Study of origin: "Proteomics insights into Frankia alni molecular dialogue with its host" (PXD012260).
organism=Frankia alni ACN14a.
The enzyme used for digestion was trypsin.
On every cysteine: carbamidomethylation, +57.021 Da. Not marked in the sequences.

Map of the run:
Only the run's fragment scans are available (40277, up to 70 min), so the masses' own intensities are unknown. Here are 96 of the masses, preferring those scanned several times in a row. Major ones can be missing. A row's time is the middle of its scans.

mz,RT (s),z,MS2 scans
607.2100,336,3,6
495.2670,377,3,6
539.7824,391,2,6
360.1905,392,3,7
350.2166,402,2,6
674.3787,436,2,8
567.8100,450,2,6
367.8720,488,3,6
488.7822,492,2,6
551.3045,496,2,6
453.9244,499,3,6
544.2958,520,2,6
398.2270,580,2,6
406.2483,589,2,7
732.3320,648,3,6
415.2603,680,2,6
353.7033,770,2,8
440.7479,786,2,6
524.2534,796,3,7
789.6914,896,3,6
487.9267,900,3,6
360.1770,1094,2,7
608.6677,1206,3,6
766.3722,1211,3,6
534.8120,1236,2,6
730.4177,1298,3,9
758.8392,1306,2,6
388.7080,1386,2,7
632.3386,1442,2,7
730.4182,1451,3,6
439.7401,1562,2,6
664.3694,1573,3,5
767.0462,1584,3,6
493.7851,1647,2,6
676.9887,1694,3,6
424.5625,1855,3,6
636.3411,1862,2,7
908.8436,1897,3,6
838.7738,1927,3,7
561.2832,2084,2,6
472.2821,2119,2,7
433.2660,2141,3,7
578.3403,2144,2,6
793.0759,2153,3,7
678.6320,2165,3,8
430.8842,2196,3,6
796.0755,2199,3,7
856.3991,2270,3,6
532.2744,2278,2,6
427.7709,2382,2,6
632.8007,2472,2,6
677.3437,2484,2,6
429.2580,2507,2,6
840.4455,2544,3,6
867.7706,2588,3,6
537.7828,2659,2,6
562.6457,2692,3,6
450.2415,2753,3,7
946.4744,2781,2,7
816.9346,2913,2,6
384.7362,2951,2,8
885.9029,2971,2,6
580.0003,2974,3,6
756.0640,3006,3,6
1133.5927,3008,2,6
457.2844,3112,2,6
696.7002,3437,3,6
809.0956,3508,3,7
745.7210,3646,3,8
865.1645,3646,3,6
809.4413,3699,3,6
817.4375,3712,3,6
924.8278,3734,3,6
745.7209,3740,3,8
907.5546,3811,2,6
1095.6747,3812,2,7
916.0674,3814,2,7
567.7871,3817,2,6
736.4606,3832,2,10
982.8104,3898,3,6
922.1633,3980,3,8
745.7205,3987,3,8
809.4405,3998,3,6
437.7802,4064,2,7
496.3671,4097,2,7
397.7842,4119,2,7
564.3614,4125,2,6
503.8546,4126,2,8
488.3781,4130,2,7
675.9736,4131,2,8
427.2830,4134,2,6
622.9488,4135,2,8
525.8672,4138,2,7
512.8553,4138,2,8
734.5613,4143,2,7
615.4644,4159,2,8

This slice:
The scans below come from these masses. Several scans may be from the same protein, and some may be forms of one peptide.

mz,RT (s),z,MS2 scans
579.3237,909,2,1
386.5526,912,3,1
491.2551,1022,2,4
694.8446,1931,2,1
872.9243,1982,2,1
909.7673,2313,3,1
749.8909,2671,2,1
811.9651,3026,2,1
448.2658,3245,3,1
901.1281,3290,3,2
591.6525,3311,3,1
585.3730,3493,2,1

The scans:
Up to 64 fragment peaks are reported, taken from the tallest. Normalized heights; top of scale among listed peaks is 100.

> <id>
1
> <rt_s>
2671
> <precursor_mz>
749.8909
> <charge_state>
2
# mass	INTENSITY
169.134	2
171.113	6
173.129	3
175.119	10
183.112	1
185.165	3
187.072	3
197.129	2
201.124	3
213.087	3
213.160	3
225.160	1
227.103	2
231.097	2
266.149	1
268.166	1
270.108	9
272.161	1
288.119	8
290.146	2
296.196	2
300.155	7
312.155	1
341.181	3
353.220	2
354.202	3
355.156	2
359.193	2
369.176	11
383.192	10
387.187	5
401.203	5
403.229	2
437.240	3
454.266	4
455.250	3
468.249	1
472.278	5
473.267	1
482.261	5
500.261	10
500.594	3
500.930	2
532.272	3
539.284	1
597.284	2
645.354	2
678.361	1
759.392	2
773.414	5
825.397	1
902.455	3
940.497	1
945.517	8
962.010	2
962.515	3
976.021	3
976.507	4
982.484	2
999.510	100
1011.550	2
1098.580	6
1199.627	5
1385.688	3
Peak identities:
| m/z | ion |
|---|---|
| 175.119 | y1 +R |
| 290.146 | y2 +D |
| 403.229 | y3 +I |
| 532.272 | y4 +E |
| 645.354 | y5 +L |
| 773.414 | y6 +Q |
| 902.455 | y7 +E |
| 999.510 | y8 +P |
| 500.261 | y8(2+) |
| 1098.580 | y9 +V |
| 1199.627 | y10 +T |
| 1385.688 | y12 +GE |
| 171.113 | b2 +IG |
| 300.155 | b3 +E |
| 401.203 | b4 +T |
| 982.484 | y8-NH3 |
| 383.192 | b4-H2O |
| 482.261 | b5-H2O |
| 272.161 | a3 |
| 169.134 | int. VP-CO |
| 173.129 | int. TV-CO |
| 183.112 | int. TV-H2O |
| 187.072 | int. GE |
| 197.129 | int. VP |
| 201.124 | int. TV |
| 213.087 | int. ET-H2O |
| 227.103 | int. PE |
| 231.097 | int. ET |
| 270.108 | int. GET-H2O |
| 288.119 | int. GET |
| 387.187 | int. GETV |
| 597.284 | int. PEQLE |
Leading candidate: IGETVPEQLEIDR
Est. probability: 99%
Close rivals: none close
From: Bacterioferritin (bfrA, Q70Z03)

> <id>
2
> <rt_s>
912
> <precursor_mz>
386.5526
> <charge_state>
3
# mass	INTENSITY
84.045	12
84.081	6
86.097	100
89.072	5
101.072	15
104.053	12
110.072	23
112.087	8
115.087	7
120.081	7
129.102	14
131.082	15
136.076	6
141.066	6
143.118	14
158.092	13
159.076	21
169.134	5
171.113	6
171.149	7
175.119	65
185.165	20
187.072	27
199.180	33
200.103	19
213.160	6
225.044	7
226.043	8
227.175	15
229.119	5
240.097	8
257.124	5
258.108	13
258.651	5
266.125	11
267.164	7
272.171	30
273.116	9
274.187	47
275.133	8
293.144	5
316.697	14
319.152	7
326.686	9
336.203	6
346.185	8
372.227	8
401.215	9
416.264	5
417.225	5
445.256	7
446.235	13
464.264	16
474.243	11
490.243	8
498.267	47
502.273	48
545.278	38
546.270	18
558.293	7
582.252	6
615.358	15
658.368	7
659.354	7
Peak identities:
| m/z | ion |
|---|---|
| 175.119 | y1 +R |
| 401.215 | y3 +PE |
| 498.267 | y4 +P |
| 336.203 | b3 +VVH |
| 464.264 | b4 +Q |
| 158.092 | y1-NH3 |
| 171.149 | a2 |
| 84.045 | imm E-H2O |
| 101.072 | imm Q |
| 110.072 | imm H |
| 112.087 | imm R-NH3 |
Leading candidate: VVHQPVPPER
Est. probability: 99%
Close rivals: none close
From: Glutamate--cysteine ligase EgtA (gshA, Q0RAS7)

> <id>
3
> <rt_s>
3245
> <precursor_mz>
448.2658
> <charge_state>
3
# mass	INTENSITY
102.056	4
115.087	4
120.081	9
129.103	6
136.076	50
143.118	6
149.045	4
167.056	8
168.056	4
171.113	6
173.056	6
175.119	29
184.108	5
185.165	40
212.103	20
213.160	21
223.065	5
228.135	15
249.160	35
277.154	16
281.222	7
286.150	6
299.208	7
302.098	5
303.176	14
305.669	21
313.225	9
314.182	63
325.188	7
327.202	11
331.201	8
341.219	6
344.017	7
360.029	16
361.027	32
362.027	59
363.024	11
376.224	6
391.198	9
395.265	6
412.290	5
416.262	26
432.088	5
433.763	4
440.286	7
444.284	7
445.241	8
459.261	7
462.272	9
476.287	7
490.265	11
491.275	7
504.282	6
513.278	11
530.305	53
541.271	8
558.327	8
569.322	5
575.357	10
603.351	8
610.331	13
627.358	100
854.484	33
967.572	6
Peak identities:
| m/z | ion |
|---|---|
| 175.119 | y1 +R |
| 303.176 | y2 +Q |
| 416.262 | y3 +L |
| 530.305 | y4 +N |
| 627.358 | y5 +P |
| 314.182 | y5(2+) |
| 854.484 | y8 +GGL |
| 967.572 | y9 +L |
| 213.160 | b2 +VL |
| 376.224 | b3 +Y |
| 603.351 | b6 +LGG |
| 286.150 | y2-NH3 |
| 513.278 | y4-NH3 |
| 610.331 | y5-NH3 |
| 305.669 | y5-NH3(2+) |
| 185.165 | a2 |
| 575.357 | a6 |
| 143.118 | int. LG-CO |
| 171.113 | int. LG |
| 184.108 | int. PN-CO |
| 212.103 | int. PN |
| 228.135 | int. NL |
| 249.160 | int. LY-CO |
| 277.154 | int. LY |
| 325.188 | int. LPN |
| 341.219 | int. LGGL |
| 391.198 | int. YLGG |
| 136.076 | imm Y |
Leading candidate: VLYLGGLPNLQR
Est. probability: 99%
Close rivals: none close
From: Bacterioferritin (bfrA, Q70Z03)

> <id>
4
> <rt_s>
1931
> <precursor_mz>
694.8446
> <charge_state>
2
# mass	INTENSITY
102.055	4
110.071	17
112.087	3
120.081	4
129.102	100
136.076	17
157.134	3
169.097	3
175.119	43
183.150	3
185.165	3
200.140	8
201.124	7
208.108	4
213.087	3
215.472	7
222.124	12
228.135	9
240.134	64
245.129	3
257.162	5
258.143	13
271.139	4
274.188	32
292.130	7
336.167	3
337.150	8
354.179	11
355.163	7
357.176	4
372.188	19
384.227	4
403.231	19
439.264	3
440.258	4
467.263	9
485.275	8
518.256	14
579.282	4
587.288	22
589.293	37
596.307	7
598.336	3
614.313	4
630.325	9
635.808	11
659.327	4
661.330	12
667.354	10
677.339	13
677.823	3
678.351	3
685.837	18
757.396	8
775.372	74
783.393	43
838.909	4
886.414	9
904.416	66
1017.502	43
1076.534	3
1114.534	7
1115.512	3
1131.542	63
Peak identities:
| m/z | ion |
|---|---|
| 175.119 | y1 +R |
| 274.188 | y2 +V |
| 403.231 | y3 +E |
| 518.256 | y4 +D |
| 589.293 | y5 +A |
| 775.372 | y6 +W |
| 904.416 | y7 +E |
| 1017.502 | y8 +L |
| 1131.542 | y9 +N |
| 630.325 | y10(2+) +K |
| 258.143 | b2 +EK |
| 372.188 | b3 +N |
| 485.275 | b4 +L |
| 614.313 | b5 +E |
| 1115.512 | b9 |
| 257.162 | y2-NH3 |
| 886.414 | y7-H2O |
| 240.134 | b2-H2O |
| 354.179 | b3-H2O |
| 355.163 | b3-NH3 |
| 467.263 | b4-H2O |
| 596.307 | b5-H2O |
| 102.055 | a1 |
| 685.837 | prec-H2O(2+) |
| 200.140 | int. NL-CO |
| 228.135 | int. NL |
| 357.176 | int. NLE |
| 112.087 | imm R-NH3 |
Leading candidate: EKNLEWADEVR
Est. probability: 99%
Close rivals: none close
From: Thiamine-phosphate synthase (thiE, Q0RFM7)

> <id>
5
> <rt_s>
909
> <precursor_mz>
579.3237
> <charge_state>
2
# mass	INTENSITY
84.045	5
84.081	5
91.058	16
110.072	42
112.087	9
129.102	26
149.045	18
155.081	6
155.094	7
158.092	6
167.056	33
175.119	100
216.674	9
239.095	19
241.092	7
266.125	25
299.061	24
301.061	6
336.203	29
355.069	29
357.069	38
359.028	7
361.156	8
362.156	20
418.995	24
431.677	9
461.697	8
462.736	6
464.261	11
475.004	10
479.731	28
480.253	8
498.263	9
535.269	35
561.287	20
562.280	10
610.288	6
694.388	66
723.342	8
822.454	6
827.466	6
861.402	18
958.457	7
The same neutral mass as scan 2, at another charge and at about the same time. The peaks in common include that scan's b3, b4, y1 and y4.
Peak identities:
| m/z | ion |
|---|---|
| 175.119 | y1 +R |
| 498.263 | y4 +PPE |
| 694.388 | y6 +PV |
| 822.454 | y7 +Q |
| 480.253 | y8(2+) +H |
| 336.203 | b3 +VVH |
| 464.261 | b4 +Q |
| 158.092 | y1-NH3 |
| 84.045 | imm E-H2O |
| 110.072 | imm H |
| 112.087 | imm R-NH3 |
Leading candidate: VVHQPVPPER
Est. probability: 99%
Close rivals: none close
From: Glutamate--cysteine ligase EgtA (gshA, Q0RAS7)

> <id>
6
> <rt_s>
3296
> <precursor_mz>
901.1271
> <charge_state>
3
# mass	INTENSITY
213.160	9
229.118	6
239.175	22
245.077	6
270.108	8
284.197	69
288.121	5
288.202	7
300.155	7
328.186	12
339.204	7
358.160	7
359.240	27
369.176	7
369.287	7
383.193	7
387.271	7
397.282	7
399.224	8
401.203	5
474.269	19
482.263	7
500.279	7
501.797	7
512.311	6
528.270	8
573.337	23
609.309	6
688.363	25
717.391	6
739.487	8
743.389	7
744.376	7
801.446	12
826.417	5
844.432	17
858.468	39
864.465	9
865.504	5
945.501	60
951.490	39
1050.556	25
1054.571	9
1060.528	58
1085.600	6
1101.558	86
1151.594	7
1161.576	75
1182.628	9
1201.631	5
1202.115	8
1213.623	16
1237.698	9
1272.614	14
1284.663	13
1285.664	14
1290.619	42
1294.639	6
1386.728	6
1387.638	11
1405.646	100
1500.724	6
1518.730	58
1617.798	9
Compared with scan 1, this peptide measures about 1202.59 Da heavier. Recurring here: that scan's b3 and b4. Shifted by that mass, divided by the ion's charge: scan 1's y8(2+) to 1101.558 (y19(2+) here).
Peak identities:
| m/z | ion |
|---|---|
| 288.202 | y2 +LR |
| 387.271 | y3 +V |
| 801.446 | y7 |
| 1101.558 | y19(2+) |
| 1294.639 | y23(2+) |
| 300.155 | b3 +IGE |
| 401.203 | b4 +T |
| 1060.528 | y9-NH3 |
| 383.193 | b4-H2O |
| 482.263 | b5-H2O |
| 270.108 | int. GET-H2O |
| 288.121 | int. GET |
| 328.186 | int. DVL |
| 358.160 | int. EID |
Leading candidate: IGETVPEQLEIDRSGEFEAVDVLR
Est. probability: 90%
Close rivals: GFDRPGITPLQSM[Oxidation]AYVSFQELATR with an M+1 precursor (prob. 5%)
Different peptides fit this precursor.
From: Bacterioferritin (bfrA, Q70Z03)

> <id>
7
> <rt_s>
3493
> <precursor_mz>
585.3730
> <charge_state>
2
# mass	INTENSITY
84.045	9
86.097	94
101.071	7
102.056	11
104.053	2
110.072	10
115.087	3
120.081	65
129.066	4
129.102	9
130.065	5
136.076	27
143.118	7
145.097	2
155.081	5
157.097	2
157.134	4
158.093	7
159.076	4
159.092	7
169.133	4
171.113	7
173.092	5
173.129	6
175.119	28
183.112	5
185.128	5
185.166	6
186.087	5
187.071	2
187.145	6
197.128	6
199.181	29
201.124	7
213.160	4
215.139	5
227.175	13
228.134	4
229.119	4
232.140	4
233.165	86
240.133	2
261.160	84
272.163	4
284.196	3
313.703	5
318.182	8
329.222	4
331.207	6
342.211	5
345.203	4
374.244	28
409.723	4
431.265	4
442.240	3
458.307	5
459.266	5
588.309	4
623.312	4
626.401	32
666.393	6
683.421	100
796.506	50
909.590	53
Peak identities:
| m/z | ion |
|---|---|
| 175.119 | y1 +R |
| 458.307 | y4 +GLL |
| 626.401 | y6 +PA |
| 313.703 | y6(2+) |
| 683.421 | y7 +G |
| 342.211 | y7(2+) |
| 796.506 | y8 +I |
| 909.590 | y9 +L |
| 261.160 | b2 +FI |
| 374.244 | b3 +L |
| 158.093 | y1-NH3 |
| 666.393 | y7-NH3 |
| 233.165 | a2 |
| 101.071 | int. AG-CO |
| 129.066 | int. AG |
| 143.118 | int. IG-CO |
| 155.081 | int. GP |
| 171.113 | int. IG |
| 199.181 | int. IL-CO |
| 227.175 | int. IL |
| 284.196 | int. LIG |
| 86.097 | imm L/I |
| 120.081 | imm F |
Leading candidate: FILIGPAGLLR
Est. probability: 99%
Close rivals: none close
From: Glutamate--cysteine ligase EgtA (gshA, Q0RAS7)

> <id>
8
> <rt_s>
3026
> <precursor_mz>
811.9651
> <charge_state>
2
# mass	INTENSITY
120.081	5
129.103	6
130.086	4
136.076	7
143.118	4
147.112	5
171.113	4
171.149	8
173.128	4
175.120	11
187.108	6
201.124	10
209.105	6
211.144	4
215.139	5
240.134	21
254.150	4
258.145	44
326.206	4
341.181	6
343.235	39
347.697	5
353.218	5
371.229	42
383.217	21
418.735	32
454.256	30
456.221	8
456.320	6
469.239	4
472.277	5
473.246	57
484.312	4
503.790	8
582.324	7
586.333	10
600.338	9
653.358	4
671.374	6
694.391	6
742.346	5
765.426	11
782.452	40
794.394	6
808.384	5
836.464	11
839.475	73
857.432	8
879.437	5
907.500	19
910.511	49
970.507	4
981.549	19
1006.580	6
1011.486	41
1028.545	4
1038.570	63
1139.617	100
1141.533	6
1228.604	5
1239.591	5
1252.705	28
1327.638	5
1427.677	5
Peak identities:
| m/z | ion |
|---|---|
| 175.120 | y1 +R |
| 473.246 | y5 |
| 586.333 | y6 +L |
| 782.452 | y8 +PV |
| 839.475 | y9 +G |
| 910.511 | y10 +A |
| 981.549 | y11 +A |
| 1038.570 | y12 +G |
| 1139.617 | y13 +T |
| 1252.705 | y14 +I |
| 201.124 | b2 +IS |
| 258.145 | b3 +G |
| 371.229 | b4 +L |
| 484.312 | b5 +I |
| 456.221 | y5-NH3 |
| 765.426 | y8-NH3 |
| 240.134 | b3-H2O |
| 353.218 | b4-H2O |
| 173.128 | a2 |
| 343.235 | a4 |
| 456.320 | a5 |
| 143.118 | int. GL-CO |
| 171.113 | int. GL |
| 211.144 | int. LP |
| 215.139 | int. IT |
| 254.150 | int. GPV |
Leading candidate: ISGLITGAAGPVLPGGSR
Est. probability: 99%
Close rivals: none close
From: Glutamate--cysteine ligase EgtA (gshA, Q0RAS7)

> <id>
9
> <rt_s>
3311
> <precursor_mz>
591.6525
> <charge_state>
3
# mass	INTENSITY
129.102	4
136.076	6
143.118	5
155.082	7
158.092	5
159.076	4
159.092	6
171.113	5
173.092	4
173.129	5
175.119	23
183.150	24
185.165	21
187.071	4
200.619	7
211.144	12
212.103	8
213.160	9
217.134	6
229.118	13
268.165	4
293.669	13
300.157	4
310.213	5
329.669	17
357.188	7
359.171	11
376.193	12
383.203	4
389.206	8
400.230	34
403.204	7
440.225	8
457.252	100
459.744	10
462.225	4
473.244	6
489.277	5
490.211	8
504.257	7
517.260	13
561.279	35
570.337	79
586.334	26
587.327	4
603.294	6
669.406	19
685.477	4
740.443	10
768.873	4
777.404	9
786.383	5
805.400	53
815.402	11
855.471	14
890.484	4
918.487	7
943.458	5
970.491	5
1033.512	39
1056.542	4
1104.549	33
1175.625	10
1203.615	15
Peak identities:
| m/z | ion |
|---|---|
| 175.119 | y1 +R |
| 400.230 | y4 +PAG |
| 200.619 | y4(2+) |
| 457.252 | y5 +G |
| 570.337 | y6 +I |
| 669.406 | y7 +V |
| 740.443 | y8 +A |
| 855.471 | y9 +D |
| 357.188 | b3 +RAE |
| 504.257 | b4 +F |
| 561.279 | b5 +G |
| 329.669 | b6(2+) +P |
| 805.400 | b7 +F |
| 403.204 | b7(2+) |
| 918.487 | b8 +L |
| 459.744 | b8(2+) |
| 1033.512 | b9 +D |
| 517.260 | b9(2+) |
| 1104.549 | b10 +A |
| 1203.615 | b11 +V |
| 158.092 | y1-NH3 |
| 383.203 | y4-NH3 |
| 440.225 | y5-NH3 |
| 777.404 | a7 |
| 890.484 | a8 |
| 1175.625 | a11 |
| 143.118 | int. AV-CO |
| 155.082 | int. GP |
| 159.076 | int. DA-CO |
| 171.113 | int. AV |
| 185.165 | int. VI-CO |
| 187.071 | int. DA |
| 213.160 | int. VI |
| 229.118 | int. LD |
| 268.165 | int. IGP |
| 300.157 | int. LDA |
| 473.244 | int. PFLD |
Leading candidate: RAEFGPFLDAVIGPAGR
Est. probability: 99%
Close rivals: none close
From: Thiamine-phosphate synthase (thiE, Q0RFM7)

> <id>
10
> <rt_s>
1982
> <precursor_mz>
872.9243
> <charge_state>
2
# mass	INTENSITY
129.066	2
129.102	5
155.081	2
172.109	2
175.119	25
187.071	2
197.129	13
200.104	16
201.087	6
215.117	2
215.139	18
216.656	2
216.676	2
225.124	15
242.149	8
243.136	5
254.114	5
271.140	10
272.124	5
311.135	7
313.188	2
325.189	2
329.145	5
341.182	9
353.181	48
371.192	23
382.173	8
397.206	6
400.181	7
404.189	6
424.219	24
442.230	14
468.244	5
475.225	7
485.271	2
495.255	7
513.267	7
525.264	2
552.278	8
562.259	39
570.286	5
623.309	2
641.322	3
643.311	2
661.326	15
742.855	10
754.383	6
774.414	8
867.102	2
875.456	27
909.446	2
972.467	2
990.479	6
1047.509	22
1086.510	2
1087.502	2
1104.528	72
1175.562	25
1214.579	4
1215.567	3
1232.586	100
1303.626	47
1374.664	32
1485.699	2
Peak identities:
| m/z | ion |
|---|---|
| 175.119 | y1 +R |
| 404.189 | y3 +ND |
| 475.225 | y4 +A |
| 562.259 | y5 +S |
| 661.326 | y6 +V |
| 774.414 | y7 +L |
| 875.456 | y8 +T |
| 990.479 | y9 +D |
| 1047.509 | y10 +G |
| 1104.528 | y11 +G |
| 1175.562 | y12 +A |
| 1232.586 | y13 +G |
| 1303.626 | y14 +A |
| 1374.664 | y15 +A |
| 243.136 | b2 +EI |
| 371.192 | b3 +Q |
| 442.230 | b4 +A |
| 513.267 | b5 +A |
| 570.286 | b6 +G |
| 641.322 | b7 +A |
| 643.311 | y6-H2O |
| 972.467 | y9-H2O |
| 1086.510 | y11-H2O |
| 1087.502 | y11-NH3 |
| 1214.579 | y13-H2O |
| 1215.567 | y13-NH3 |
| 1485.699 | y16-NH3 |
| 742.855 | y16-H2O(2+) |
| 225.124 | b2-H2O |
| 353.181 | b3-H2O |
| 424.219 | b4-H2O |
| 495.255 | b5-H2O |
| 552.278 | b6-H2O |
| 623.309 | b7-H2O |
| 215.139 | a2 |
| 485.271 | a5 |
| 129.066 | int. AG |
| 172.109 | int. QA-CO |
| 200.104 | int. QA |
| 242.149 | int. IQ |
| 271.140 | int. QAA |
| 313.188 | int. IQA |
Leading candidate: EIQAAGAGGDTLVSANDR
Est. probability: 99%
Close rivals: none close
From: Thiamine-phosphate synthase (thiE, Q0RFM7)

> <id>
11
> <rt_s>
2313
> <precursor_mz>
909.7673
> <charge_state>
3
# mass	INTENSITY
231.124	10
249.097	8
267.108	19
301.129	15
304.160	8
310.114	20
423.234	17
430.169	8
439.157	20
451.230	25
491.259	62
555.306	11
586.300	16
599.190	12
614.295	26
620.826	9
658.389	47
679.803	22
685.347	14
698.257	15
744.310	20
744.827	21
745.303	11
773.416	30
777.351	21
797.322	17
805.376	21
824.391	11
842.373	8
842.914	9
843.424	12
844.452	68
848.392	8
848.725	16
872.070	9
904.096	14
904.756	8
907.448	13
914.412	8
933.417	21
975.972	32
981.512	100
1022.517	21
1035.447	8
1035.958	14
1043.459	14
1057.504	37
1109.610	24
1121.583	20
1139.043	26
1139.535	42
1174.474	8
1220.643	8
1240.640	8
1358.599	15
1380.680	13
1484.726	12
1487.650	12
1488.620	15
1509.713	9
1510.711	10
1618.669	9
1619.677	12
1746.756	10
Peak identities:
| m/z | ion |
|---|---|
| 304.160 | y2 +ER |
| 658.389 | y5 +QLI |
| 773.416 | y6 +D |
| 844.452 | y7 +A |
| 981.512 | y8 +H |
| 491.259 | y8(2+) |
| 1109.610 | y9 +K |
| 555.306 | y9(2+) |
| 1240.640 | y10 +M |
| 620.826 | y10(2+) |
| 685.347 | y11(2+) +E |
| 1484.726 | y12 +D |
| 842.914 | y14(2+) +SI |
| 907.448 | y15(2+) +E |
| 975.972 | y16(2+) +H |
| 1057.504 | y17(2+) +Y |
| 1139.043 | y18(2+) +Y |
| 805.376 | y19(3+) +H |
| 848.392 | y20(3+) +E |
| 872.070 | y21(3+) +A |
| 451.230 | b4 |
| 614.295 | b5 +Y |
| 777.351 | b6 +Y |
| 914.412 | b7 +H |
| 1043.459 | b8 +E |
| 1358.599 | b11 +SID |
| 679.803 | b11(2+) |
| 1487.650 | b12 +E |
| 1618.669 | b13 +M |
| 1746.756 | b14 +K |
| 1035.447 | b17(2+) +HAD |
| 933.417 | b15-H2O(2+) |
| 423.234 | a4 |
| 586.300 | a5 |
| 904.096 | prec-NH3(3+) |
| 249.097 | int. EH-H2O |
| 267.108 | int. EH |
| 301.129 | int. HY |
| 430.169 | int. EHY |
| 848.725 | y20(3+) isotope |
| 1139.535 | y18(2+) isotope |
| 1619.677 | b13 isotope |
Leading candidate: IAEHYYHESIDEMKHADQLIER
Est. probability: 99%
Close rivals: none close
From: Bacterioferritin (bfrA, Q70Z03)
Likely co-fragmented peptide: DGHECVVYDVNAEAIK, charge 2, m/z 909.92; its peaks: b3 310.114, b4 439.157, b5 599.190, b6 698.257, b7 797.322, y9 1022.517, y10 1121.583, y12 1380.680

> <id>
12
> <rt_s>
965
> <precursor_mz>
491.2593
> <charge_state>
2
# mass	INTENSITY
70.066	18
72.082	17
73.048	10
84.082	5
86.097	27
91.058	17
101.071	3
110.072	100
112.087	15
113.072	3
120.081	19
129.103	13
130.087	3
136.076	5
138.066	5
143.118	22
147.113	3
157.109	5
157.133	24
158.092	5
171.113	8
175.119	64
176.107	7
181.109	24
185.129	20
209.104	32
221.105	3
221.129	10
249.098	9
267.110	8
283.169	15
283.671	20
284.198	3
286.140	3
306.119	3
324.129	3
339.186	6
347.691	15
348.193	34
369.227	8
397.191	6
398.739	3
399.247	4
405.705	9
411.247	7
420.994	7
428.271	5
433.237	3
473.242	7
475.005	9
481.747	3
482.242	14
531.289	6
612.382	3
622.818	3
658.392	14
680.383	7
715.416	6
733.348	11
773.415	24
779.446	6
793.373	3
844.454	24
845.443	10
Compared with scan 11, the neutral mass is about 1745.78 Da lighter. Recurring here: that scan's y5, y6 and y7.
Peak identities:
| m/z | ion |
|---|---|
| 175.119 | y1 +R |
| 658.392 | y5 |
| 773.415 | y6 +D |
| 844.454 | y7 +A |
| 209.104 | b2 +HA |
| 324.129 | b3 +D |
| 157.109 | y1-H2O |
| 158.092 | y1-NH3 |
| 306.119 | b3-H2O |
| 181.109 | a2 |
| 86.097 | imm L/I |
| 101.071 | imm Q |
| 110.072 | imm H |
| 112.087 | imm R-NH3 |
Leading candidate: HADQLIER
Est. probability: 99%
Close rivals: none close
From: Bacterioferritin (bfrA, Q70Z03)

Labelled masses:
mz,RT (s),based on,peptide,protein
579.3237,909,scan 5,VVHQPVPPER,gshA
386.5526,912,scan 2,VVHQPVPPER,gshA
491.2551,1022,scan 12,HADQLIER,bfrA
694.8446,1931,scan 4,EKNLEWADEVR,thiE
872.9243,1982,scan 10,EIQAAGAGGDTLVSANDR,thiE
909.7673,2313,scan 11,IAEHYYHESIDEMKHADQLIER,bfrA
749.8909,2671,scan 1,IGETVPEQLEIDR,bfrA
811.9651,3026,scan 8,ISGLITGAAGPVLPGGSR,gshA
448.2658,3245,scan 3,VLYLGGLPNLQR,bfrA
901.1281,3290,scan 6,IGETVPEQLEIDRSGEFEAVDVLR,bfrA
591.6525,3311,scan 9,RAEFGPFLDAVIGPAGR,thiE
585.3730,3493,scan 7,FILIGPAGLLR,gshA

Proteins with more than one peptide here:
- Scans 1, 3, 6, 11 and 12: 5 peptides of Bacterioferritin (bfrA, Q70Z03). These scans cover residues 42-75 and 81-104 of its 160 residues.
- Scans 2, 5, 7 and 8: 3 peptides of Glutamate--cysteine ligase EgtA (gshA, Q0RAS7). These scans cover residues 111-120, 128-145 and 503-513 of its 523 residues.
- Scans 4, 9 and 10: 3 peptides of Thiamine-phosphate synthase (thiE, Q0RFM7). These scans cover residues 21-37, 47-57 and 61-78 of its 221 residues.